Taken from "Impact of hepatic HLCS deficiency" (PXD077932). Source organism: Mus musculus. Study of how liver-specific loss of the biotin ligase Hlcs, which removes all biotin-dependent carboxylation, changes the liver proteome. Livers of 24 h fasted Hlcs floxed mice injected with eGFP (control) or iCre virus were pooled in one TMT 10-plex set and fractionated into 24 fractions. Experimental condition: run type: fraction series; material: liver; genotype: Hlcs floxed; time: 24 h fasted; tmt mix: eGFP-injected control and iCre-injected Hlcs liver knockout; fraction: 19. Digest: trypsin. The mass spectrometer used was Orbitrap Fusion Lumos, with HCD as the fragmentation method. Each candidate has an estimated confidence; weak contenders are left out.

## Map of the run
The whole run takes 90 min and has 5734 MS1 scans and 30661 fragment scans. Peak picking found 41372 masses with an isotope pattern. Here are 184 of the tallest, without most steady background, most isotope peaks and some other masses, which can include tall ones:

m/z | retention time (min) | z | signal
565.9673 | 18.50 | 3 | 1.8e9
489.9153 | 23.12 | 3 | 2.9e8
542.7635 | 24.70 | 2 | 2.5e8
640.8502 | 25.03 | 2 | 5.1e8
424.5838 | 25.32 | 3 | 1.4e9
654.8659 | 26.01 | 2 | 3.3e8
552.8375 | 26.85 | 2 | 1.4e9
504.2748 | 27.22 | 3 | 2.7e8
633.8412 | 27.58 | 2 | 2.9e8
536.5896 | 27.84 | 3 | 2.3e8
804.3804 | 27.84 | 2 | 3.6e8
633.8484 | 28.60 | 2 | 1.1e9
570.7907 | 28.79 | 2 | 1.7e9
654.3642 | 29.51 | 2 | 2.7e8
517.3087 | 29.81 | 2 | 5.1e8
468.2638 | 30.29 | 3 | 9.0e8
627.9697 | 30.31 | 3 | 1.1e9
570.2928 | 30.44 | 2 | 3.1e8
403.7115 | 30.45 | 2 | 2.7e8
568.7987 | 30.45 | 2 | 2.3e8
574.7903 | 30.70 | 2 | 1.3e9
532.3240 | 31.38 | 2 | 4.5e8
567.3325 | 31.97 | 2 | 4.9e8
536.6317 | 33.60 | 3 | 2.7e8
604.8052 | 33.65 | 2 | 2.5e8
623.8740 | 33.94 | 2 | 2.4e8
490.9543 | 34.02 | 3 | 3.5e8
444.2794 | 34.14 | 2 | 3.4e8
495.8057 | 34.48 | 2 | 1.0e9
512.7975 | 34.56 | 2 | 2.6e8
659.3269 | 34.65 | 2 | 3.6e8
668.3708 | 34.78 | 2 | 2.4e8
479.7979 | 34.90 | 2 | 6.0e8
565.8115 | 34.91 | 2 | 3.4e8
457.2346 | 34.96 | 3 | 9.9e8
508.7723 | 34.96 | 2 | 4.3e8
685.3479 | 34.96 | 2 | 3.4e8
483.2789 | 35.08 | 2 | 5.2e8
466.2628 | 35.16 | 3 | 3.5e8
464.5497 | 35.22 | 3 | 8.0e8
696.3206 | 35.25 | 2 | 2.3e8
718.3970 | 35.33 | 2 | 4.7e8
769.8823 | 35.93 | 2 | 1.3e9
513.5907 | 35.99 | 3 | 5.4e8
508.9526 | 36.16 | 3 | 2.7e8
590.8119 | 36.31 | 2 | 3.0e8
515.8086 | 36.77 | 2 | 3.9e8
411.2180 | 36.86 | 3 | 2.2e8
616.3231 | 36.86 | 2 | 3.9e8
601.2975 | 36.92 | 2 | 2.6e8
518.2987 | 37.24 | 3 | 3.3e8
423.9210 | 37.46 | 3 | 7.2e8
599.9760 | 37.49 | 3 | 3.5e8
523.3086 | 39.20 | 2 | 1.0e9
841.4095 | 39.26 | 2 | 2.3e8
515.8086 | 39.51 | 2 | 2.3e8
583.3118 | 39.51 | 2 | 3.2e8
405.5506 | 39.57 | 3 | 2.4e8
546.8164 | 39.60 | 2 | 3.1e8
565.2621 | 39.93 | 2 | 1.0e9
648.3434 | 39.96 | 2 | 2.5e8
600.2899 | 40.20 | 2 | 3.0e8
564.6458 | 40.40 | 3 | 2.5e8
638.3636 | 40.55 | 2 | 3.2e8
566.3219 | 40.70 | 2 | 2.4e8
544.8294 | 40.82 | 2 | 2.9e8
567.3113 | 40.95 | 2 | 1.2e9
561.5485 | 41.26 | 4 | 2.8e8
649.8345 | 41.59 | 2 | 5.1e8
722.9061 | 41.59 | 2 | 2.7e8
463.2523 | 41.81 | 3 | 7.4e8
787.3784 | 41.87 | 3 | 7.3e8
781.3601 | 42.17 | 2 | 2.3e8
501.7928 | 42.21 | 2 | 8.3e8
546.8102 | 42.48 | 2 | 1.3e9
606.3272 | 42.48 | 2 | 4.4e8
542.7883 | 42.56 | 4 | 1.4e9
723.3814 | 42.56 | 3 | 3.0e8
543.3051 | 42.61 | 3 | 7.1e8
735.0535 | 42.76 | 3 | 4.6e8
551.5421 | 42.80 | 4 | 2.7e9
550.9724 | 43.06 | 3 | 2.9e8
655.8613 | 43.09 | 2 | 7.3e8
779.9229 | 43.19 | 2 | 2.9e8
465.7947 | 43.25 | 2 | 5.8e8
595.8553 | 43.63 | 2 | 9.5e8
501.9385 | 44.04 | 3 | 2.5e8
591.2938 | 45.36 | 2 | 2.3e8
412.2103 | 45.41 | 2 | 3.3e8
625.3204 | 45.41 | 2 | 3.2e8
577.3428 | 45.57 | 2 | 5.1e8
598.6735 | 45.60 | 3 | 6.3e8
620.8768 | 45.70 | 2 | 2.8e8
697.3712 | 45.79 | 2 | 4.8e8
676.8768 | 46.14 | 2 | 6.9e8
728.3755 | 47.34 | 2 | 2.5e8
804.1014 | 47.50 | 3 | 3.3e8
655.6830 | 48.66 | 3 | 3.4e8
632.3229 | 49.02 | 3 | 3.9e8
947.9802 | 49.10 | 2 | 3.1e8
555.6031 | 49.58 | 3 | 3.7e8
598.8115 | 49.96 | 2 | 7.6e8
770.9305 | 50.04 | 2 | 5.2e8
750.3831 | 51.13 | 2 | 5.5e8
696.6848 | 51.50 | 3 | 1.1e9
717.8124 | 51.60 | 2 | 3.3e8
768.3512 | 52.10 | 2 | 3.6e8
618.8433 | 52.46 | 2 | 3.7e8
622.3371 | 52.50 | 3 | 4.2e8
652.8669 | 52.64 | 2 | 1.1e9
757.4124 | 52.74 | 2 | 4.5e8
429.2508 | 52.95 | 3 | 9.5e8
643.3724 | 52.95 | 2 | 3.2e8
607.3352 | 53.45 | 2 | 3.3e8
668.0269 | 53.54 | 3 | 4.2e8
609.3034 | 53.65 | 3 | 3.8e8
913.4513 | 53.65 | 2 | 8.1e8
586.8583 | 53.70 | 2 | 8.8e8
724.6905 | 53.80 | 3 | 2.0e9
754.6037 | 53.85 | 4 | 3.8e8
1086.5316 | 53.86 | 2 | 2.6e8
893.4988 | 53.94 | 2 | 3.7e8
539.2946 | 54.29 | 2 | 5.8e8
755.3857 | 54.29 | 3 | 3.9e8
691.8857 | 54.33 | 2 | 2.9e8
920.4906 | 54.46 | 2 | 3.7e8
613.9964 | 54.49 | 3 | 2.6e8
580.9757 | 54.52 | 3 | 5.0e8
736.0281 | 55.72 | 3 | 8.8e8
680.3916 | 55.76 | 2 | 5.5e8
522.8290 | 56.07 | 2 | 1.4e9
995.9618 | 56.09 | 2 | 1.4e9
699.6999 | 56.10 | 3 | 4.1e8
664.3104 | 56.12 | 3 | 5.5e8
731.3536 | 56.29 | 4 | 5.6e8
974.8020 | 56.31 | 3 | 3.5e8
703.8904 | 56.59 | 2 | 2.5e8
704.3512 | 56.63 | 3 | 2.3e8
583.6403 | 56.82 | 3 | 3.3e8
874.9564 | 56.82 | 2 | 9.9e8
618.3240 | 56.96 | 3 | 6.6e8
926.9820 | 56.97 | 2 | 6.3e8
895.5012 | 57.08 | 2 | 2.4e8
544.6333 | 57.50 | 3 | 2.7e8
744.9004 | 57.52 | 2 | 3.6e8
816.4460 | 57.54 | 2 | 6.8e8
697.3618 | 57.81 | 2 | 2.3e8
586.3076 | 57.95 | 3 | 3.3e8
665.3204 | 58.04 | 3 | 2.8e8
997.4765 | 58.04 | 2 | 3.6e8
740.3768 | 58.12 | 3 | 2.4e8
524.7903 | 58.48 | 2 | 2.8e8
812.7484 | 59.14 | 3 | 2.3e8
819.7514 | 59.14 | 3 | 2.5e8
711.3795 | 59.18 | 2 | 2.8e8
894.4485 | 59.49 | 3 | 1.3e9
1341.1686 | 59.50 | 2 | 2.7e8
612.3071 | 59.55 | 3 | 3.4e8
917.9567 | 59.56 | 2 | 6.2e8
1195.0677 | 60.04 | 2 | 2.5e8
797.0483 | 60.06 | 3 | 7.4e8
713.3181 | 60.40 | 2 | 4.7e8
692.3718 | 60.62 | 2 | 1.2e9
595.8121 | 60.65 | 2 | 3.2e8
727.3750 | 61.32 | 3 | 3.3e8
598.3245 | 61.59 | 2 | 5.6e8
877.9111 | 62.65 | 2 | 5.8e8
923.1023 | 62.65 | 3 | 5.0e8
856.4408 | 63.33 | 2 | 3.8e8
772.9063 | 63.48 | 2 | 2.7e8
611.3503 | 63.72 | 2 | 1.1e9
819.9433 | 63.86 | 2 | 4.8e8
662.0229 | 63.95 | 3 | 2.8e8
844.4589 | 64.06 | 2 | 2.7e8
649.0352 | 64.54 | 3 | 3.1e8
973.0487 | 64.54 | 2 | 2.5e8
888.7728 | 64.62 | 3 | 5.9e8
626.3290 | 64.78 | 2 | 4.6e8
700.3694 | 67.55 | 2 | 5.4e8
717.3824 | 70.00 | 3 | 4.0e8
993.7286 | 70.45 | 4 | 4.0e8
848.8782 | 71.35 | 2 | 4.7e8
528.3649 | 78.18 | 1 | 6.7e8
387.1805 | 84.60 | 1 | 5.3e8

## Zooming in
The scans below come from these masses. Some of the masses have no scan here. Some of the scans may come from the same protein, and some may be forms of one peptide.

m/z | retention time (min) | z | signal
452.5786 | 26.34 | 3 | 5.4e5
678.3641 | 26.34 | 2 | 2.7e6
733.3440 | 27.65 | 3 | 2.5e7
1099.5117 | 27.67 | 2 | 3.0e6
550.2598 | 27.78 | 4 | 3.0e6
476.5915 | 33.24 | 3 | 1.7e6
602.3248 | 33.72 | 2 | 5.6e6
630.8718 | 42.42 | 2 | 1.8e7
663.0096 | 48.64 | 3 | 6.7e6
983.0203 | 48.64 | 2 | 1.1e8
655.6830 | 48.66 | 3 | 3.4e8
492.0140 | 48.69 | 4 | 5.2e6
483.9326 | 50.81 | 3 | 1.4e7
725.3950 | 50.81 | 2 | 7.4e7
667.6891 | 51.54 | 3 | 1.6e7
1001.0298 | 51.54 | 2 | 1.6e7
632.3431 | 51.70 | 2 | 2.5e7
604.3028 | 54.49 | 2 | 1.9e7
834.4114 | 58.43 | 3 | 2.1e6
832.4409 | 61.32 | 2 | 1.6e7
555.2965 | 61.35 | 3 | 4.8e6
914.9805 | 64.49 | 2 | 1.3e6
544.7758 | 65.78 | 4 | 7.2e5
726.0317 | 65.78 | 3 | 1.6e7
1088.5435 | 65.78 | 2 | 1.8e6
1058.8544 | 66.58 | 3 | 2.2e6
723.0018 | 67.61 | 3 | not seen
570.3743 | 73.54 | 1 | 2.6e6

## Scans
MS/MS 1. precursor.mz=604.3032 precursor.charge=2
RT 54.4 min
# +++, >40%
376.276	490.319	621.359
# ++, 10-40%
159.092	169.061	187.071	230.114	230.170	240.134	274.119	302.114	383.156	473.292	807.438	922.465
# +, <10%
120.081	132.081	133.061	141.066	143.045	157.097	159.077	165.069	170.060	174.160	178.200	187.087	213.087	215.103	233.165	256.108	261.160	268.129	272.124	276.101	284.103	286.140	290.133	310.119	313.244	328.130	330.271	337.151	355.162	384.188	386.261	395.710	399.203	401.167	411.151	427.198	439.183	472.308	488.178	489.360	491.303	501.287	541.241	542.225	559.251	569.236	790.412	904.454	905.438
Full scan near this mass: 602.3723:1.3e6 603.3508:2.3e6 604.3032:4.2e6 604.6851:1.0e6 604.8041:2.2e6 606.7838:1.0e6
Identified fragments:
376.28	y_1 +K(+229.16)
490.32	y_2 +N
621.36	y_3 +M
807.44	y_4 +W
922.47	y_5 +D
187.07	b_2 +EG
286.14	b_3 +V
401.17	b_4 +D
472.31	y_2-H2O
473.29	y_2-NH3
790.41	y_4-NH3
395.71	y_4-NH3^2
904.45	y_5-H2O
905.44	y_5-NH3
169.06	b_2-H2O
268.13	b_3-H2O
383.16	b_4-H2O
569.24	b_5-H2O
159.08	a_2
157.10	internal-GV
215.10	internal-VD
272.12	internal-GVD
274.12	internal-DW-CO
302.11	internal-DW
159.09	Imm-W
230.17	cleaved tag
Interpretation: EGVDWMNK(+229.16), 99%

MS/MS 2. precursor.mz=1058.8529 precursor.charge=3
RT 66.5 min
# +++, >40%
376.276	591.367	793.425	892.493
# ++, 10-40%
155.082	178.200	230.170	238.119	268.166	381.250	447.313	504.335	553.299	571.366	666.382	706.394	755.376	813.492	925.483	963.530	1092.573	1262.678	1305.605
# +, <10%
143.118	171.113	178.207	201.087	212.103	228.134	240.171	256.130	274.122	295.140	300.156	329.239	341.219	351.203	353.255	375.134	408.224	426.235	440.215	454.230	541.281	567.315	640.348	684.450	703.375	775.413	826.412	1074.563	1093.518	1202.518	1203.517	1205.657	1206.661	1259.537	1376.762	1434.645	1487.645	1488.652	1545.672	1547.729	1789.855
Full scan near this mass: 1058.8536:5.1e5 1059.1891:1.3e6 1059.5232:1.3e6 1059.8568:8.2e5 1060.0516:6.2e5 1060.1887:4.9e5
Identified fragments:
376.28	y_1 +K(+229.16)
447.31	y_2 +A
504.34	y_3 +G
591.37	y_4 +S
706.39	y_5 +D
793.43	y_6 +S
892.49	y_7 +V
963.53	y_8 +A
1092.57	y_9 +E
1205.66	y_10 +L
1262.68	y_11 +G
440.22	b_5
553.30	b_6 +I
666.38	b_7 +L
826.41	b_8 +C(+57.02)
925.48	b_9 +V
1487.65	b_14
775.41	y_6-H2O
1074.56	y_9-H2O
143.12	internal-GI-CO
155.08	internal-PG
171.11	internal-GI
201.09	internal-EA
212.10	internal-GPG
238.12	internal-PGT-H2O
256.13	internal-PGT
268.17	internal-PGI
274.12	internal-LC(+57.02)
300.16	internal-GLE
375.13	internal-C(+57.02)VD
381.25	internal-PGIL
426.24	internal-PGTLG
541.28	internal-PGILC(+57.02)
640.35	internal-PGILC(+57.02)V
230.17	cleaved tag
1206.66	y_10+i
1488.65	b_14+i
Interpretation: VGEPGILC(+57.02)VDC(+57.02)SEAGPGTLGLEAVSDSGAK(+229.16), 99%

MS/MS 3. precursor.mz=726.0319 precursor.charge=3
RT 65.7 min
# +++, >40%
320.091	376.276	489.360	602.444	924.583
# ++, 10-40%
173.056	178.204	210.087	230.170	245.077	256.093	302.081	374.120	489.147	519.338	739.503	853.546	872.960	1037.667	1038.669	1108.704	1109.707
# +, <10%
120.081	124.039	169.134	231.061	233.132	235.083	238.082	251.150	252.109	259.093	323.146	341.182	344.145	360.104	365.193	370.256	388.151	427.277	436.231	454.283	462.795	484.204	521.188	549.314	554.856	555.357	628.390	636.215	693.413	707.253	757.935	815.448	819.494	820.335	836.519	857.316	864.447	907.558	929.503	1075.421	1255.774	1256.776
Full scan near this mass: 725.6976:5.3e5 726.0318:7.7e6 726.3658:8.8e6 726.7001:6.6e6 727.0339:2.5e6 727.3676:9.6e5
Identified fragments:
376.28	y_1 +K(+229.16)
489.36	y_2 +I
602.44	y_3 +L
739.50	y_4 +H
370.26	y_4^2
853.55	y_5 +N
427.28	y_5^2
924.58	y_6 +A
462.80	y_6^2
1037.67	y_7 +L
519.34	y_7^2
1108.70	y_8 +A
554.86	y_8^2
1255.77	y_9 +F
628.39	y_9^2
173.06	b_2 +DG
320.09	b_3 +M(+15.99)
836.52	y_5-NH3
907.56	y_6-NH3
454.28	y_6-NH3^2
256.09	b_3-CH4SO
302.08	b_3-H2O
484.20	b_5-CH4SO
857.32	b_8-CH4SO
1075.42	b_10-CH4SO
231.06	internal-DD
245.08	internal-DE
251.15	internal-HL
252.11	internal-NH
259.09	internal-EE
323.15	internal-ANH
344.15	internal-LDD
360.10	internal-DDE
365.19	internal-NHL
374.12	internal-DEE
436.23	internal-LANH
489.15	internal-DDEE
521.19	internal-DEEF
120.08	Imm-F
230.17	cleaved tag
555.36	y_8^2+i
1038.67	y_7+i
1109.71	y_8+i
1256.78	y_9+i
Interpretation: DGM(+15.99)LDDEEFALANHLIK(+229.16), 99%

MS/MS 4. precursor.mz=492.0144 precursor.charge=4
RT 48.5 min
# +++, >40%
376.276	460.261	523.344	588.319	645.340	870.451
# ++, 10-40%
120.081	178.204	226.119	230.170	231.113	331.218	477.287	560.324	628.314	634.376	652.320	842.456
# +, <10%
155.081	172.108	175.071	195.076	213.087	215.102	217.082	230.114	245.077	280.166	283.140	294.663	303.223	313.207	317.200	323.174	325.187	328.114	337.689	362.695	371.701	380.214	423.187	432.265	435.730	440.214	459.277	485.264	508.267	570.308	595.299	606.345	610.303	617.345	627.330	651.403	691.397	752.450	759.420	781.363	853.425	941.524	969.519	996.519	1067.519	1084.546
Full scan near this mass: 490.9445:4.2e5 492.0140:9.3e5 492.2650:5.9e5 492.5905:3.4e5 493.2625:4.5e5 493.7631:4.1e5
Identified fragments:
376.28	y_1 +K(+229.16)
523.34	y_2 +F
651.40	y_3 +Q
752.45	y_4 +T
996.52	y_6 +DE
331.22	b_1 +(+229.16)-T
460.26	b_2 +E
588.32	b_3 +Q
645.34	b_4 +G
870.45	b_6 +PQ
969.52	b_7 +V
1084.55	b_8 +D
634.38	y_3-NH3
570.31	b_3-H2O
627.33	b_4-H2O
628.31	b_4-NH3
853.43	b_6-NH3
1067.52	b_8-NH3
303.22	a_1
432.27	a_2
560.32	a_3
617.35	a_4
842.46	a_6
941.52	a_7
155.08	internal-GP
215.10	internal-VD
217.08	internal-DE-CO
226.12	internal-PQ
230.11	internal-TQ
245.08	internal-DE
283.14	internal-QGP
325.19	internal-PQV
440.21	internal-PQVD
120.08	Imm-F
230.17	cleaved tag
Interpretation: (+229.16)-TEQGPQVDETQFK(+229.16), 99%

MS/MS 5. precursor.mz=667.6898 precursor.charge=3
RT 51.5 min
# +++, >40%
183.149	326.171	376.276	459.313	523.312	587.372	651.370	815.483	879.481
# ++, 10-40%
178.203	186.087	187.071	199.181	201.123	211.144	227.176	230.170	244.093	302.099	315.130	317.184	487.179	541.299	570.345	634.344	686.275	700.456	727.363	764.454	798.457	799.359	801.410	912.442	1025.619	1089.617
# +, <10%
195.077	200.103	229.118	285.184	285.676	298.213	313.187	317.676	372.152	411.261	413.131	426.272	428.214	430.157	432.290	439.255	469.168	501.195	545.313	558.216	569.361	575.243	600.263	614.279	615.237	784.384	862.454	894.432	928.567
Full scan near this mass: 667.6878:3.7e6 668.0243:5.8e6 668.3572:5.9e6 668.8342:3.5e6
Identified fragments:
376.28	y_1 +K(+229.16)
523.31	y_2 +M(+15.99)
651.37	y_3 +Q
764.45	y_4 +I
879.48	y_5 +D
1089.62	y_7 +PI
545.31	y_7^2
227.18	b_2 +IL
298.21	b_3 +A
426.27	b_4 +Q
541.30	b_5 +D
727.36	b_7 +GE
784.38	b_8 +G
912.44	b_9 +Q
459.31	y_2-CH4SO
587.37	y_3-CH4SO
634.34	y_3-NH3
317.68	y_3-NH3^2
700.46	y_4-CH4SO
815.48	y_5-CH4SO
862.45	y_5-NH3
928.57	y_6-CH4SO
1025.62	y_7-CH4SO
894.43	b_9-H2O
199.18	a_2
244.09	internal-GEG
302.10	internal-DGE
313.19	internal-LAQ
315.13	internal-AQD
326.17	internal-PID
372.15	internal-AQDG
428.21	internal-LAQD
430.16	internal-QDGE
439.26	internal-PIDI
230.17	cleaved tag
Interpretation: ILAQDGEGQPIDIQM(+15.99)K(+229.16), 99%

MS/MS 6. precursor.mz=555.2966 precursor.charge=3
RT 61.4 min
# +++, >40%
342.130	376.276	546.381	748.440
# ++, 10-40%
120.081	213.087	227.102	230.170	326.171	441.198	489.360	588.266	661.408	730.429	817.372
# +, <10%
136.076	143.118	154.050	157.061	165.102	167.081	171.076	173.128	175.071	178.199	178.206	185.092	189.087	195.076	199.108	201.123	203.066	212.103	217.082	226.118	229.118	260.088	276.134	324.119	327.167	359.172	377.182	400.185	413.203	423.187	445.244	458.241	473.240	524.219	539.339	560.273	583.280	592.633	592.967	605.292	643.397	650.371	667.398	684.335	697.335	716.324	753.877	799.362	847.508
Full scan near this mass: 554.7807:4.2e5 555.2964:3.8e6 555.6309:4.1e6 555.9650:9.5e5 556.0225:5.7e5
Identified fragments:
376.28	y_1 +K(+229.16)
489.36	y_2 +L
546.38	y_3 +G
661.41	y_4 +D
748.44	y_5 +S
847.51	y_6 +V
213.09	b_2 +DP
342.13	b_3 +E
441.20	b_4 +V
588.27	b_5 +F
716.32	b_6 +Q
817.37	b_7 +T
643.40	y_4-H2O
730.43	y_5-H2O
195.08	b_2-H2O
324.12	b_3-H2O
423.19	b_4-H2O
799.36	b_7-H2O
185.09	a_2
413.20	a_4
560.27	a_5
173.13	internal-TV-CO
175.07	internal-SD-CO
199.11	internal-PE-CO
201.12	internal-TV
203.07	internal-SD
227.10	internal-PE
229.12	internal-EV
260.09	internal-SDG
276.13	internal-FQ
326.17	internal-PEV
359.17	internal-FQT-H2O
377.18	internal-FQT
473.24	internal-PEVF
120.08	Imm-F
230.17	cleaved tag
Interpretation: DPEVFQTVSDGLK(+229.16), 99%

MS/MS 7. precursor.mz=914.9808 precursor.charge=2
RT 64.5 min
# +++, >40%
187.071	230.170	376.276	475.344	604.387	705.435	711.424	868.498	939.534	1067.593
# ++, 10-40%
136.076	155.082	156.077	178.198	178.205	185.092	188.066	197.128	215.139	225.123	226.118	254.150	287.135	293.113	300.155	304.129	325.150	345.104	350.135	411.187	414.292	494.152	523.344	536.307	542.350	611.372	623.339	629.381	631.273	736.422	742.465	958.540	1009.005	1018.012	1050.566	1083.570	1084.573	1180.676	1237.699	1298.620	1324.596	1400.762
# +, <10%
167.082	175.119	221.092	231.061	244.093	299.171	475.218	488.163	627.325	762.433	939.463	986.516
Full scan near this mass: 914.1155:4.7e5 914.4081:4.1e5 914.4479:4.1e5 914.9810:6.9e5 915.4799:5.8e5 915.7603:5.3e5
Identified fragments:
376.28	y_1 +K(+229.16)
475.34	y_2 +V
604.39	y_3 +E
705.44	y_4 +T
868.50	y_5 +Y
939.53	y_6 +A
1067.59	y_7 +Q
1180.68	y_8 +L
1237.70	y_9 +G
1400.76	y_10 +Y
300.16	b_3 +ELG
1050.57	y_7-NH3
225.12	b_2-H2O
411.19	b_4-H2O
631.27	b_6-H2O
215.14	a_2
187.07	internal-GE
221.09	internal-YG
293.11	internal-EY
299.17	internal-GLQ
350.14	internal-GEY
136.08	Imm-Y
230.17	cleaved tag
Interpretation: ELGEYGLQAYTEVK(+229.16), 99%

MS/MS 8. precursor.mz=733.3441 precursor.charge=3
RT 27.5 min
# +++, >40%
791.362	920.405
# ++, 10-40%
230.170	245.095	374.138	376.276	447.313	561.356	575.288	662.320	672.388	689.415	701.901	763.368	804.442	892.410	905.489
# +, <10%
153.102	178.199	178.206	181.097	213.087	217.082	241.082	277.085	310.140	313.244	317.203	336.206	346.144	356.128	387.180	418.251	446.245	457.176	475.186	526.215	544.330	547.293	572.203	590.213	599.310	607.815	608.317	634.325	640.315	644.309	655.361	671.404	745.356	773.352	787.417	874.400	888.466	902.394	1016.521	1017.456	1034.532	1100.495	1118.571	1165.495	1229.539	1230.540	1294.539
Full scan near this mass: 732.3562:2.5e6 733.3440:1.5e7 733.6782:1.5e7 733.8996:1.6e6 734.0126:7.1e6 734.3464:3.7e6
Identified fragments:
376.28	y_1 +K(+229.16)
447.31	y_2 +A
561.36	y_3 +N
689.42	y_4 +Q
804.44	y_5 +D
905.49	y_6 +T
1034.53	y_7 +E
317.20	b_1 +(+229.16)-S
446.25	b_2 +E
575.29	b_3 +E
662.32	b_4 +S
791.36	b_5 +E
920.41	b_6 +E
1017.46	b_7 +P
544.33	y_3-NH3
671.40	y_4-H2O
672.39	y_4-NH3
787.42	y_5-NH3
888.47	y_6-NH3
1016.52	y_7-H2O
644.31	b_4-H2O
773.35	b_5-H2O
902.39	b_6-H2O
1100.50	b_8-CH4SO
1229.54	b_9-CH4SO
418.25	a_2
547.29	a_3
634.33	a_4
763.37	a_5
892.41	a_6
217.08	internal-ES
245.10	internal-PM(+15.99)
277.09	internal-M(+15.99)E
356.13	internal-EPM(+15.99)-H2O
374.14	internal-EPM(+15.99)
475.19	internal-PM(+15.99)ET
590.21	internal-PM(+15.99)ETD
230.17	cleaved tag
1230.54	b_9-CH4SO+i
Interpretation: (+229.16)-SEESEEPM(+15.99)ETDQNAK(+229.16), 99%

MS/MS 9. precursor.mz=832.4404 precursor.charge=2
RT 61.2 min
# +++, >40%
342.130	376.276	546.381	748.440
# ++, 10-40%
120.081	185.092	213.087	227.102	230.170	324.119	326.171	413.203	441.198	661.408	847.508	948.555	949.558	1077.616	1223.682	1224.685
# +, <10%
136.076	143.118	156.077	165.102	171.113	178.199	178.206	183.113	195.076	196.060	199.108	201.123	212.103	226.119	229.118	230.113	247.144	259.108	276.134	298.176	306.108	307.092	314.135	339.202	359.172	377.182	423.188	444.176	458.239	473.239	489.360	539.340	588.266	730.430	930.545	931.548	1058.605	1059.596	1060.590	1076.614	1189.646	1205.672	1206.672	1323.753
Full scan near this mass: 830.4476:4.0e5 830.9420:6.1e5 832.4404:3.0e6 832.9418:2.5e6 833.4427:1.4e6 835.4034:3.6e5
Same neutral mass as scan 6, at another charge and at about the same time. Shared peaks include scan 6's b_4, b_5, y_1, y_2, y_3, y_4, y_5 and y_6.
Identified fragments:
376.28	y_1 +K(+229.16)
489.36	y_2 +L
546.38	y_3 +G
661.41	y_4 +D
748.44	y_5 +S
847.51	y_6 +V
948.56	y_7 +T
1076.61	y_8 +Q
1223.68	y_9 +F
213.09	b_2 +DP
342.13	b_3 +E
441.20	b_4 +V
588.27	b_5 +F
730.43	y_5-H2O
930.55	y_7-H2O
1058.61	y_8-H2O
1059.60	y_8-NH3
1205.67	y_9-H2O
195.08	b_2-H2O
324.12	b_3-H2O
423.19	b_4-H2O
185.09	a_2
314.14	a_3
413.20	a_4
143.12	internal-GL-CO
171.11	internal-GL
183.11	internal-TV-H2O
199.11	internal-PE-CO
201.12	internal-TV
212.10	internal-QT-H2O
227.10	internal-PE
229.12	internal-EV
230.11	internal-QT
247.14	internal-VF
276.13	internal-FQ
326.17	internal-PEV
359.17	internal-FQT-H2O
377.18	internal-FQT
473.24	internal-PEVF
120.08	Imm-F
230.17	cleaved tag
931.55	y_7-H2O+i
949.56	y_7+i
1060.59	y_8-NH3+i
Interpretation: DPEVFQTVSDGLK(+229.16), 99%

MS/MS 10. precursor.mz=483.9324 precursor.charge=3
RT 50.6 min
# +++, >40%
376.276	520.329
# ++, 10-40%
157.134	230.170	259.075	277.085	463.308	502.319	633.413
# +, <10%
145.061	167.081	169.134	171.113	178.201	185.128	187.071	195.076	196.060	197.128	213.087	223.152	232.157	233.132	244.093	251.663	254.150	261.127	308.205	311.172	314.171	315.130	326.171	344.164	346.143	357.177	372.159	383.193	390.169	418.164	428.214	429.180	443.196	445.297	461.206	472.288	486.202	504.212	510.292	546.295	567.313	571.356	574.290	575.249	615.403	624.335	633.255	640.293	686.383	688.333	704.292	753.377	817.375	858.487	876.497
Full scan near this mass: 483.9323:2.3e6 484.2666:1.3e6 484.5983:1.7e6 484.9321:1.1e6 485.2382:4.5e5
Identified fragments:
376.28	y_1 +K(+229.16)
463.31	y_2 +S
232.16	y_2^2
520.33	y_3 +G
633.41	y_4 +L
876.50	y_7 +GGE
185.13	b_2 +AI
314.17	b_3 +E
461.21	b_4 +M(+15.99)
574.29	b_5 +L
688.33	b_7 +GG
817.38	b_8 +E
445.30	y_2-H2O
223.15	y_2-H2O^2
502.32	y_3-H2O
251.66	y_3-H2O^2
615.40	y_4-H2O
308.21	y_4-H2O^2
858.49	y_7-H2O
624.34	y_10-H2O^2
443.20	b_4-H2O
510.29	b_5-CH4SO
567.31	b_6-CH4SO
753.38	b_8-CH4SO
157.13	a_2
546.30	a_5
145.06	internal-GS
171.11	internal-LG
187.07	internal-GE
233.13	internal-M(+15.99)L-CO
244.09	internal-GGE
259.08	internal-EM(+15.99)-H2O
261.13	internal-M(+15.99)L
277.09	internal-EM(+15.99)
357.18	internal-LGGE
372.16	internal-IEM(+15.99)-H2O
390.17	internal-IEM(+15.99)
230.17	cleaved tag
Interpretation: AIEM(+15.99)LGGELGSK(+229.16), 99%

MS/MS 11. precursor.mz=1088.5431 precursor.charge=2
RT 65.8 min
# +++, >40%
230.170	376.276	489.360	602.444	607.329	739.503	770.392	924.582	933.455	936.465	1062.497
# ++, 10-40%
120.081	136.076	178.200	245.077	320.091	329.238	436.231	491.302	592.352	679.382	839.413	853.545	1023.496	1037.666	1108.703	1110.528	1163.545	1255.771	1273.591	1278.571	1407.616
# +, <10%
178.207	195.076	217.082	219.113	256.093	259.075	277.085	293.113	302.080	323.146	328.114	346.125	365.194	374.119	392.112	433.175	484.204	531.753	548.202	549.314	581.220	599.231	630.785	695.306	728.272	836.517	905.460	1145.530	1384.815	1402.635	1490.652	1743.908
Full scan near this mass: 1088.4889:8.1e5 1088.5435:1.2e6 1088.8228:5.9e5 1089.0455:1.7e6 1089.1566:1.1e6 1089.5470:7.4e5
The same neutral mass as scan 3, at another charge and at about the same time. Recurring here: that scan's y_2, y_3, y_4, y_5, y_6, y_7, y_8 and y_9.
Identified fragments:
376.28	y_1 +K(+229.16)
489.36	y_2 +I
602.44	y_3 +L
739.50	y_4 +H
853.55	y_5 +N
924.58	y_6 +A
1037.67	y_7 +L
1108.70	y_8 +A
1255.77	y_9 +F
1384.82	y_10 +E
1743.91	y_13 +DDE
320.09	b_3 +DGM(+15.99)
433.18	b_4 +L
548.20	b_5 +D
836.52	y_5-NH3
256.09	b_3-CH4SO
302.08	b_3-H2O
484.20	b_5-CH4SO
599.23	b_6-CH4SO
728.27	b_7-CH4SO
323.15	internal-ANH
365.19	internal-NHL
374.12	internal-DEE
436.23	internal-LANH
120.08	Imm-F
230.17	cleaved tag
Interpretation: DGM(+15.99)LDDEEFALANHLIK(+229.16), 99%

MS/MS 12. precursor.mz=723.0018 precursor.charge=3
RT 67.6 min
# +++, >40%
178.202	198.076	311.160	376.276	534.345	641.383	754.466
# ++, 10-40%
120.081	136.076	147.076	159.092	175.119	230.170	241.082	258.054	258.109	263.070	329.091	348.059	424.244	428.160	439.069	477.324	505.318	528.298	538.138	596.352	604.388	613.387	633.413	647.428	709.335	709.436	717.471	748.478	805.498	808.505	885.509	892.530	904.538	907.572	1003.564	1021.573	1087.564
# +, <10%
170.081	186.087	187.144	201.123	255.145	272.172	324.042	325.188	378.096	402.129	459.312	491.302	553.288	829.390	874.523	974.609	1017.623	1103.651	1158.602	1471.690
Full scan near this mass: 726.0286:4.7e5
Identified fragments:
147.08	y_1 +Q
528.30	b_3 +(+229.16)-SPN
641.38	b_4 +I
754.47	b_5 +I
885.51	b_6 +M
1087.56	b_8 +SD
1158.60	b_9 +A
258.11	y_2-H2O
1471.69	b_12-CH4SO
613.39	a_4
159.09	Imm-W
230.17	cleaved tag
Interpretation: (+229.16)-SPNIIMSDADM(+15.99)DWAVEQ, 85%

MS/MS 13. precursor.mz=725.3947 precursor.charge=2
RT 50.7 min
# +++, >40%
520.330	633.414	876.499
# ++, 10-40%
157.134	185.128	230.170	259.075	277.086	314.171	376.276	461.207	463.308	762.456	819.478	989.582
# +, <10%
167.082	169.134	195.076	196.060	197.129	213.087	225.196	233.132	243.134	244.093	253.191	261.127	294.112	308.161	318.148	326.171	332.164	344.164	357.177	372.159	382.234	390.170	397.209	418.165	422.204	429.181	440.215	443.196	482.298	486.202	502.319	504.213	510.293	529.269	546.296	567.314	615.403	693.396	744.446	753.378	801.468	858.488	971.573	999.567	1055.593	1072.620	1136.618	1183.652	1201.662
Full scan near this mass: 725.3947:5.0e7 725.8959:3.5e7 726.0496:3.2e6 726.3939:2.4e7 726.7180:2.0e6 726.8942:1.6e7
The same neutral mass as scan 10, at another charge and at about the same time. Recurring here: that scan's b_2, b_3, b_4, y_1, y_2, y_3, y_4 and y_7.
Identified fragments:
376.28	y_1 +K(+229.16)
463.31	y_2 +S
520.33	y_3 +G
633.41	y_4 +L
762.46	y_5 +E
819.48	y_6 +G
876.50	y_7 +G
989.58	y_8 +L
1136.62	y_9 +M(+15.99)
185.13	b_2 +AI
314.17	b_3 +E
461.21	b_4 +M(+15.99)
502.32	y_3-H2O
615.40	y_4-H2O
744.45	y_5-H2O
801.47	y_6-H2O
858.49	y_7-H2O
971.57	y_8-H2O
1072.62	y_9-CH4SO
1201.66	y_10-CH4SO
397.21	b_4-CH4SO
443.20	b_4-H2O
510.29	b_5-CH4SO
567.31	b_6-CH4SO
753.38	b_8-CH4SO
157.13	a_2
693.40	precursor-CH4SO^2
233.13	internal-M(+15.99)L-CO
243.13	internal-IE
244.09	internal-GGE
259.08	internal-EM(+15.99)-H2O
261.13	internal-M(+15.99)L
277.09	internal-EM(+15.99)
318.15	internal-M(+15.99)LG
357.18	internal-LGGE
372.16	internal-IEM(+15.99)-H2O
390.17	internal-IEM(+15.99)
230.17	cleaved tag
Interpretation: AIEM(+15.99)LGGELGSK(+229.16), 99%

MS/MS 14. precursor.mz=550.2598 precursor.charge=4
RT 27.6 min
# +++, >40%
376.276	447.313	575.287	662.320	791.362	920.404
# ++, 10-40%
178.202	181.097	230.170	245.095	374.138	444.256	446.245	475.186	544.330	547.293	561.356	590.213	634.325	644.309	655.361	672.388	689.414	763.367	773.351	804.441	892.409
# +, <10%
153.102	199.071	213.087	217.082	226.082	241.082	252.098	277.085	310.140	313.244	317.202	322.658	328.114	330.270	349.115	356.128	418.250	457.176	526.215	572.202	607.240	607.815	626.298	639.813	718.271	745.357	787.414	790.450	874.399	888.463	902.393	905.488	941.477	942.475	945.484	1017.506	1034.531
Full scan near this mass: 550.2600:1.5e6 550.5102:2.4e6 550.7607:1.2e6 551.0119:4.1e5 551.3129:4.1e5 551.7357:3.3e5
Same neutral mass as scan 8, in a different charge state and at about the same time. Recurring here: that scan's b_6, y_1, y_2, y_3, y_4, y_5, y_6 and y_7.
Identified fragments:
376.28	y_1 +K(+229.16)
447.31	y_2 +A
561.36	y_3 +N
689.41	y_4 +Q
804.44	y_5 +D
905.49	y_6 +T
1034.53	y_7 +E
639.81	y_9^2 +PM(+15.99)
317.20	b_1 +(+229.16)-S
446.25	b_2 +E
575.29	b_3 +E
662.32	b_4 +S
791.36	b_5 +E
920.40	b_6 +E
544.33	y_3-NH3
672.39	y_4-NH3
787.41	y_5-NH3
888.46	y_6-NH3
1017.51	y_7-NH3
607.82	y_9-CH4SO^2
644.31	b_4-H2O
773.35	b_5-H2O
902.39	b_6-H2O
418.25	a_2
547.29	a_3
634.33	a_4
763.37	a_5
892.41	a_6
199.07	internal-ES-H2O
217.08	internal-ES
245.10	internal-PM(+15.99)
277.09	internal-M(+15.99)E
356.13	internal-EPM(+15.99)-H2O
374.14	internal-EPM(+15.99)
475.19	internal-PM(+15.99)ET
590.21	internal-PM(+15.99)ETD
718.27	internal-PM(+15.99)ETDQ
230.17	cleaved tag
Interpretation: (+229.16)-SEESEEPM(+15.99)ETDQNAK(+229.16), 99%

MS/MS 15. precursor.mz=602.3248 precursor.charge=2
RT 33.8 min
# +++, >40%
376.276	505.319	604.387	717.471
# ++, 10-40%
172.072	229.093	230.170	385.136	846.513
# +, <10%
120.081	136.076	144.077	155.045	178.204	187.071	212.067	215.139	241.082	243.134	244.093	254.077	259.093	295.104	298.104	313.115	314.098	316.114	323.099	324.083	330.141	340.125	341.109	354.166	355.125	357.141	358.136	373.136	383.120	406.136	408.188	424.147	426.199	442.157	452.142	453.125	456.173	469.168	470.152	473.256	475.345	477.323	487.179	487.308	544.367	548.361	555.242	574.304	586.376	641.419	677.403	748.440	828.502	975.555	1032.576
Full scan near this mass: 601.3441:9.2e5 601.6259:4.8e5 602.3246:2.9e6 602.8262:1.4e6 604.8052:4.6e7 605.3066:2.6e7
Identified fragments:
376.28	y_1 +K(+229.16)
505.32	y_2 +E
604.39	y_3 +V
717.47	y_4 +L
846.51	y_5 +E
975.56	y_6 +E
1032.58	y_7 +G
172.07	b_2 +NG
229.09	b_3 +G
358.14	b_4 +E
487.18	b_5 +E
487.31	y_2-H2O
586.38	y_3-H2O
828.50	y_5-H2O
155.05	b_2-NH3
212.07	b_3-NH3
340.13	b_4-H2O
341.11	b_4-NH3
469.17	b_5-H2O
470.15	b_5-NH3
144.08	a_2
330.14	a_4
187.07	internal-GE
215.14	internal-EL-CO
241.08	internal-EE-H2O
243.13	internal-EL
244.09	internal-GGE
259.09	internal-EE
298.10	internal-GEE-H2O
316.11	internal-GEE
373.14	internal-GGEE
230.17	cleaved tag
Interpretation: NGGEELVEK(+229.16), 99%

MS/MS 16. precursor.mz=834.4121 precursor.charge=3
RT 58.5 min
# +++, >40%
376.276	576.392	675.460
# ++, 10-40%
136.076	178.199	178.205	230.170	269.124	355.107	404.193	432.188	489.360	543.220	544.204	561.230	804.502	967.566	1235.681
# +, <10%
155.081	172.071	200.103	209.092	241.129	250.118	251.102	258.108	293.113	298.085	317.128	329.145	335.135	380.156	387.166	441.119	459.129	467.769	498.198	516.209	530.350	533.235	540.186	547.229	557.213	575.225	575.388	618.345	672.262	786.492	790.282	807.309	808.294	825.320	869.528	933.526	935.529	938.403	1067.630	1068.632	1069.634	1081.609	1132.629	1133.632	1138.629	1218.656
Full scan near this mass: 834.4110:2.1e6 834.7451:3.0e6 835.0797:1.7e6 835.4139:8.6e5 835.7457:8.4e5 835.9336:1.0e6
Identified fragments:
376.28	y_1 +K(+229.16)
489.36	y_2 +I
576.39	y_3 +S
675.46	y_4 +V
804.50	y_5 +E
967.57	y_6 +Y
1081.61	y_7 +N
1138.63	y_8 +G
1235.68	y_9 +P
618.35	y_9^2
172.07	b_2 +NG
575.23	b_6
825.32	b_8 +SY
938.40	b_9 +I
786.49	y_5-H2O
1218.66	y_9-NH3
459.13	b_5-NH3
557.21	b_6-H2O
807.31	b_8-H2O
808.29	b_8-NH3
547.23	a_6
155.08	internal-PG
200.10	internal-AQ
251.10	internal-SY
258.11	internal-QE
269.12	internal-PGN
293.11	internal-YE
317.13	internal-C(+57.02)GV
329.15	internal-AQE
335.14	internal-GNY
432.19	internal-PGNY
561.23	internal-PGNYE
136.08	Imm-Y
230.17	cleaved tag
Interpretation: NGSC(+57.02)GVSYIAQEPGNYEVSIK(+229.16), 99%

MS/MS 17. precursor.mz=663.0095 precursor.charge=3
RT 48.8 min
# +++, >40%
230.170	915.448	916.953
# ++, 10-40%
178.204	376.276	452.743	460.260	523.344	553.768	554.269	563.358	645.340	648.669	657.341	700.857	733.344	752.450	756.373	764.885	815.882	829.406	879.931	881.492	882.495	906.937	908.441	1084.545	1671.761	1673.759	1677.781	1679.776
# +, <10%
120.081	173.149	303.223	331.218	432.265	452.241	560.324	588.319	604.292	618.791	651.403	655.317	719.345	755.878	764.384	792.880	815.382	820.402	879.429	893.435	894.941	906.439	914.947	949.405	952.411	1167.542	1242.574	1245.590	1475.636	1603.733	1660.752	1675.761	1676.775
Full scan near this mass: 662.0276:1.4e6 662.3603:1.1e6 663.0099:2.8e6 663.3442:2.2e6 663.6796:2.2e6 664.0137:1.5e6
Compared with scan 4, the neutral mass is about 21.98 Da heavier. Shared peaks include scan 4's b_1, b_2, b_3, b_4, y_1, y_2, y_3 and y_4.
Identified fragments:
376.28	y_1 +K(+229.16)
523.34	y_2 +F
651.40	y_3 +Q
752.45	y_4 +T
881.49	y_5 +E
764.38	y_11^2
331.22	b_1 +(+229.16)-T
460.26	b_2 +E
588.32	b_3 +Q
645.34	b_4 +G
755.88	y_11-NH3^2
303.22	a_1
432.27	a_2
560.32	a_3
657.34	precursor-NH3^3
120.08	Imm-F
230.17	cleaved tag
Interpretation: (+229.16)-TEQGPQVDETQFK(+229.16) and a sodium ion in place of a proton (+21.982 Da), position not fixed by the fragments, 90%

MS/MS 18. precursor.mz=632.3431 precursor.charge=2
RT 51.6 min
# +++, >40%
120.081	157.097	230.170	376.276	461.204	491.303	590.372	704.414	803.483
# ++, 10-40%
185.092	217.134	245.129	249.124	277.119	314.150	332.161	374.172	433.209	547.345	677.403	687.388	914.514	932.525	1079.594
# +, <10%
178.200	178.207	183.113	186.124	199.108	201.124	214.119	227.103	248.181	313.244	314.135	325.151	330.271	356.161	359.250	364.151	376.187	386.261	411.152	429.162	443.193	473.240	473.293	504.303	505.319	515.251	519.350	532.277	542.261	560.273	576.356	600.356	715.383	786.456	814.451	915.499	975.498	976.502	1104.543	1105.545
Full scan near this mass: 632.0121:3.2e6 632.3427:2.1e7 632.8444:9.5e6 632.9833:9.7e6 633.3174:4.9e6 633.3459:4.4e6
Identified fragments:
376.28	y_1 +K(+229.16)
491.30	y_2 +D
590.37	y_3 +V
704.41	y_4 +N
803.48	y_5 +V
932.53	y_6 +E
1079.59	y_7 +F
185.09	b_2 +SP
332.16	b_3 +F
461.20	b_4 +E
560.27	b_5 +V
359.25	y_1-NH3
473.29	y_2-H2O
687.39	y_4-NH3
786.46	y_5-NH3
914.51	y_6-H2O
915.50	y_6-NH3
314.15	b_3-H2O
443.19	b_4-H2O
542.26	b_5-H2O
157.10	a_2
433.21	a_4
532.28	a_5
186.12	internal-VN-CO
214.12	internal-VN
217.13	internal-PF-CO
245.13	internal-PF
249.12	internal-FE-CO
277.12	internal-FE
356.16	internal-PFE-H2O
374.17	internal-PFE
376.19	internal-FEV
473.24	internal-PFEV
120.08	Imm-F
230.17	cleaved tag
Interpretation: SPFEVNVDK(+229.16), 99%

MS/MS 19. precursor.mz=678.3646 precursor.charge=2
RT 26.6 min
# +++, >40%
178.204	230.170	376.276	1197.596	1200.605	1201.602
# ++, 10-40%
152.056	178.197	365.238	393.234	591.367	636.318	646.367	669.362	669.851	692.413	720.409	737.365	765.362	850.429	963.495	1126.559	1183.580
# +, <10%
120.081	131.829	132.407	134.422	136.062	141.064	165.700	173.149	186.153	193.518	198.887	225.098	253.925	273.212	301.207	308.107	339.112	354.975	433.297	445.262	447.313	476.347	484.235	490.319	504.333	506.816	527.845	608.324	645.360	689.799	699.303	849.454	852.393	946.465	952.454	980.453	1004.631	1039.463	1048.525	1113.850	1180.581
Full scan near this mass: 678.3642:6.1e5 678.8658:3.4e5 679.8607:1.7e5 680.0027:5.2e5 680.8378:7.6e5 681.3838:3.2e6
Identified fragments:
376.28	y_1 +K(+229.16)
504.33	y_2 +Q
591.37	y_3 +S
720.41	y_4 +E
849.45	y_5 +E
963.50	y_6 +N
393.23	b_1 +(+229.16)-Y
636.32	b_3 +NE
765.36	b_4 +E
852.39	b_5 +S
980.45	b_6 +Q
946.47	y_6-NH3
365.24	a_1
608.32	a_3
737.37	a_4
952.45	a_6
669.36	precursor-H2O^2
669.85	precursor-NH3^2
230.17	cleaved tag
Interpretation: (+229.16)-YNEESQK(+229.16), 99%

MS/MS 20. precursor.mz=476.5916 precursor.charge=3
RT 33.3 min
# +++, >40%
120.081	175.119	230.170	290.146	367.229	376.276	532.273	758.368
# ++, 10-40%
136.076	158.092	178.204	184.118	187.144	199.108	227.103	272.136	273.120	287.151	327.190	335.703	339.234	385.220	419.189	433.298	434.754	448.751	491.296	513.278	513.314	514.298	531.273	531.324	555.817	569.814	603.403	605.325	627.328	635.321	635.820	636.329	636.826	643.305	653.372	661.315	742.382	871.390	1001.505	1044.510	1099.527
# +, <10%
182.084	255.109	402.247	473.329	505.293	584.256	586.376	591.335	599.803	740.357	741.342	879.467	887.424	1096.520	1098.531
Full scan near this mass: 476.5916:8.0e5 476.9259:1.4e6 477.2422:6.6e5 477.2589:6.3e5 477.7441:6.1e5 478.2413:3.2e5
Identified fragments:
175.12	y_1 +R
290.15	y_2 +D
419.19	y_3 +E
532.27	y_4 +L
661.32	y_5 +E
758.37	y_6 +P
531.27	y_8^2 +FR
367.23	b_1 +(+229.16)-H
184.12	b_1^2
514.30	b_2 +F
335.70	b_3^2 +R
448.75	b_5^2 +PE
505.29	b_6^2 +L
569.81	b_7^2 +E
627.33	b_8^2 +D
158.09	y_1-NH3
272.14	y_2-H2O
273.12	y_2-NH3
643.31	y_5-H2O
740.36	y_6-H2O
741.34	y_6-NH3
1044.51	y_8-NH3
653.37	b_3-NH3
327.19	b_3-NH3^2
879.47	b_5-NH3
339.23	a_1
199.11	internal-PE-CO
227.10	internal-PE
584.26	internal-PELED
120.08	Imm-F
230.17	cleaved tag
Interpretation: (+229.16)-HFRPELEDR, 99%

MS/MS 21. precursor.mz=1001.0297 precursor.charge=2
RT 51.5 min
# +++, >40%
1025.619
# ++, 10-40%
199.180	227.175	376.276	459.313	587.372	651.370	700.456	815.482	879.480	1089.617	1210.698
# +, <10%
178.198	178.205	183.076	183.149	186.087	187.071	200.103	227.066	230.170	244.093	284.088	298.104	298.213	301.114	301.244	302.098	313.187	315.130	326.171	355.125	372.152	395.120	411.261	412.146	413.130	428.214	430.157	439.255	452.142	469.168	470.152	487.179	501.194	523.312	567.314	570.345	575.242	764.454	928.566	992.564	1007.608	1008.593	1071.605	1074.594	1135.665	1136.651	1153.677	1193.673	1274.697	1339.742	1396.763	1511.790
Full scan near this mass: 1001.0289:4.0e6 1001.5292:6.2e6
Same neutral mass as scan 5, in a different charge state and at about the same time. Recurring here: scan 5's b_2, b_3, y_1, y_2, y_3, y_4, y_5 and y_7.
Identified fragments:
376.28	y_1 +K(+229.16)
523.31	y_2 +M(+15.99)
651.37	y_3 +Q
764.45	y_4 +I
879.48	y_5 +D
992.56	y_6 +I
1089.62	y_7 +P
1274.70	y_9 +GQ
227.18	b_2 +IL
298.21	b_3 +A
459.31	y_2-CH4SO
587.37	y_3-CH4SO
700.46	y_4-CH4SO
815.48	y_5-CH4SO
928.57	y_6-CH4SO
1025.62	y_7-CH4SO
1071.61	y_7-H2O
1153.68	y_8-CH4SO
1210.70	y_9-CH4SO
1339.74	y_10-CH4SO
1396.76	y_11-CH4SO
1511.79	y_12-CH4SO
199.18	a_2
244.09	internal-GEG
284.09	internal-DGE-H2O
301.11	internal-QDG
302.10	internal-DGE
313.19	internal-LAQ
315.13	internal-AQD
326.17	internal-PID
372.15	internal-AQDG
428.21	internal-LAQD
430.16	internal-QDGE
439.26	internal-PIDI
567.31	internal-PIDIQ
230.17	cleaved tag
Interpretation: ILAQDGEGQPIDIQM(+15.99)K(+229.16), 99%

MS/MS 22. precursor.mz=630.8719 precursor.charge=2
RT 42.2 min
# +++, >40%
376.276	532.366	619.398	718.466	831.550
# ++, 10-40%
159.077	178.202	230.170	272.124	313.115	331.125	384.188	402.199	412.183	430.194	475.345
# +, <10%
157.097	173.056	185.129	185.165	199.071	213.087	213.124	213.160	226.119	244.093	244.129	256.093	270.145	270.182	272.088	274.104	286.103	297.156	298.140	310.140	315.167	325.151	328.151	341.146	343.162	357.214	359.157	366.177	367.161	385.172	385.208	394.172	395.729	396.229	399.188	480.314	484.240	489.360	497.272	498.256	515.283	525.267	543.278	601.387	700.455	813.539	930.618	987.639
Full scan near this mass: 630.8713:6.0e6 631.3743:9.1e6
Identified fragments:
376.28	y_1 +K(+229.16)
475.35	y_2 +V
532.37	y_3 +G
619.40	y_4 +S
718.47	y_5 +V
831.55	y_6 +I
930.62	y_7 +V
987.64	y_8 +G
159.08	b_2 +SA
274.10	b_3 +D
331.13	b_4 +G
430.19	b_5 +V
543.28	b_6 +I
601.39	y_4-H2O
700.46	y_5-H2O
813.54	y_6-H2O
256.09	b_3-H2O
313.12	b_4-H2O
412.18	b_5-H2O
525.27	b_6-H2O
402.20	a_5
515.28	a_6
157.10	internal-GV
173.06	internal-DG
185.17	internal-VI-CO
213.16	internal-VI
226.12	internal-VSG-H2O
244.09	internal-ADG
244.13	internal-VSG
270.18	internal-GVI
272.12	internal-DGV
343.16	internal-ADGV
357.21	internal-IVSG
385.21	internal-DGVI
230.17	cleaved tag
Interpretation: SADGVIVSGVK(+229.16), 99%

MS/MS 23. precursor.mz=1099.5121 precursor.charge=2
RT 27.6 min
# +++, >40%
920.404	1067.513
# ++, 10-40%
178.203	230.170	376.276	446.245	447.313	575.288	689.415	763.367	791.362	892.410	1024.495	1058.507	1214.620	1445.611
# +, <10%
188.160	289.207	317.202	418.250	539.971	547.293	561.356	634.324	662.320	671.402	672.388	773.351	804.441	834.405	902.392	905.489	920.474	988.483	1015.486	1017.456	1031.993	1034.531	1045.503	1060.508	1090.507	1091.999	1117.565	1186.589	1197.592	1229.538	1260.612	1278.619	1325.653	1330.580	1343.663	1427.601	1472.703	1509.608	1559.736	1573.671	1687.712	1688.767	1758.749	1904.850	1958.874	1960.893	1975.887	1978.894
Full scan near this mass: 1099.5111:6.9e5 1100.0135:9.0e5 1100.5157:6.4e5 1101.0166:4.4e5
The same neutral mass as scan 14, in a different charge state and at about the same time. The peaks in common include scan 14's b_6, y_1, y_2, y_3, y_4, y_5, y_6 and y_7.
Identified fragments:
376.28	y_1 +K(+229.16)
447.31	y_2 +A
561.36	y_3 +N
689.42	y_4 +Q
804.44	y_5 +D
905.49	y_6 +T
1034.53	y_7 +E
1278.62	y_9 +PM(+15.99)
317.20	b_1 +(+229.16)-S
446.25	b_2 +E
575.29	b_3 +E
662.32	b_4 +S
791.36	b_5 +E
920.40	b_6 +E
1017.46	b_7 +P
1509.61	b_11
671.40	y_4-H2O
672.39	y_4-NH3
1117.57	y_8-CH4SO
1214.62	y_9-CH4SO
1260.61	y_9-H2O
1343.66	y_10-CH4SO
1472.70	y_11-CH4SO
1559.74	y_12-CH4SO
773.35	b_5-H2O
902.39	b_6-H2O
1229.54	b_9-CH4SO
1330.58	b_10-CH4SO
1445.61	b_11-CH4SO
1573.67	b_12-CH4SO
1687.71	b_13-CH4SO
1758.75	b_14-CH4SO
289.21	a_1
418.25	a_2
547.29	a_3
634.32	a_4
763.37	a_5
892.41	a_6
1067.51	precursor-CH4SO^2
1090.51	precursor-H2O^2
230.17	cleaved tag
Interpretation: (+229.16)-SEESEEPM(+15.99)ETDQNAK(+229.16), 99%

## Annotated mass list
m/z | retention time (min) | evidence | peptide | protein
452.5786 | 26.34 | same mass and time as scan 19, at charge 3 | (+229.16)-YNEESQK(+229.16) | Ilkap
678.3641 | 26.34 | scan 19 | (+229.16)-YNEESQK(+229.16) | Ilkap
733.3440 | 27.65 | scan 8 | (+229.16)-SEESEEPM(+15.99)ETDQNAK(+229.16) | Hspa4
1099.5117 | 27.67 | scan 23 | (+229.16)-SEESEEPM(+15.99)ETDQNAK(+229.16) | Hspa4
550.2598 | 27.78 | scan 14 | (+229.16)-SEESEEPM(+15.99)ETDQNAK(+229.16) | Hspa4
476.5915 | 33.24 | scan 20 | (+229.16)-HFRPELEDR | Ndufv1
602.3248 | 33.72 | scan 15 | NGGEELVEK(+229.16) | Ilkap
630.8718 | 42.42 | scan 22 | SADGVIVSGVK(+229.16) | Snx6
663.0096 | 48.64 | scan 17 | (+229.16)-TEQGPQVDETQFK(+229.16) and a sodium ion in place of a proton (+21.982 Da), position not fixed by the fragments | Aldh2
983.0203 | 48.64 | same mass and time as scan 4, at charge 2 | (+229.16)-TEQGPQVDETQFK(+229.16) | Aldh2
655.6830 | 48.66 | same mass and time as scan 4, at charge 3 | (+229.16)-TEQGPQVDETQFK(+229.16) | Aldh2
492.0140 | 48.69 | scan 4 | (+229.16)-TEQGPQVDETQFK(+229.16) | Aldh2
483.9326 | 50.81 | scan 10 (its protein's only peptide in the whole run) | AIEM(+15.99)LGGELGSK(+229.16) | Fh (rests on one peptide)
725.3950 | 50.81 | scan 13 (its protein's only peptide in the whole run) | AIEM(+15.99)LGGELGSK(+229.16) | Fh (rests on one peptide)
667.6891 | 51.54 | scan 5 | ILAQDGEGQPIDIQM(+15.99)K(+229.16) | Flnb
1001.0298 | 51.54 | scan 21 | ILAQDGEGQPIDIQM(+15.99)K(+229.16) | Flnb
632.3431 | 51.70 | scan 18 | SPFEVNVDK(+229.16) | Flnb
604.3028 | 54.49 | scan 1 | EGVDWMNK(+229.16) | Ndufv1
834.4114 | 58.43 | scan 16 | NGSC(+57.02)GVSYIAQEPGNYEVSIK(+229.16) | Flnb
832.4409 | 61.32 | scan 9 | DPEVFQTVSDGLK(+229.16) | Ehd3
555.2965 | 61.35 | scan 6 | DPEVFQTVSDGLK(+229.16) | Ehd3
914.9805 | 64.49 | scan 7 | ELGEYGLQAYTEVK(+229.16) | Aldh2
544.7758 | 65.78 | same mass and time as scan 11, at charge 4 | DGM(+15.99)LDDEEFALANHLIK(+229.16) | Ehd3
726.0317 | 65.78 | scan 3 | DGM(+15.99)LDDEEFALANHLIK(+229.16) | Ehd3
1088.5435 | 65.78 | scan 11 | DGM(+15.99)LDDEEFALANHLIK(+229.16) | Ehd3
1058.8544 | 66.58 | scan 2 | VGEPGILC(+57.02)VDC(+57.02)SEAGPGTLGLEAVSDSGAK(+229.16) | Flnb
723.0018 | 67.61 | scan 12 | (+229.16)-SPNIIMSDADM(+15.99)DWAVEQ | Aldh2
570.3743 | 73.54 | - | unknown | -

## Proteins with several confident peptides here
- Scans 1 and 20: 2 peptides of NADH dehydrogenase [ubiquinone] flavoprotein 1, mitochondrial (Ndufv1, Q91YT0). These scans cover residues 387-394 and 441-449 of its 464 residues.
- Scans 2, 5, 16, 18 and 21: 4 peptides of Filamin-B (Flnb, Q80X90). These scans cover residues 341-349, 682-697, 1148-1177 and 2245-2265 of its 2602 residues.
- Scans 3, 6, 9 and 11: 2 peptides of EH domain-containing protein 3 (Ehd3, Q9QXY6). These scans cover residues 14-26 and 493-509 of its 535 residues.
- Scans 4, 7, 12 and 17: 3 peptides of Aldehyde dehydrogenase, mitochondrial (Aldh2, P47738). These scans cover residues 292-308, 358-370 and 495-508 of its 519 residues.
- Scans 15 and 19: 2 peptides of Integrin-linked kinase-associated serine/threonine phosphatase 2C (Ilkap, Q8R0F6). These scans cover residues 87-95 and 244-250 of its 392 residues.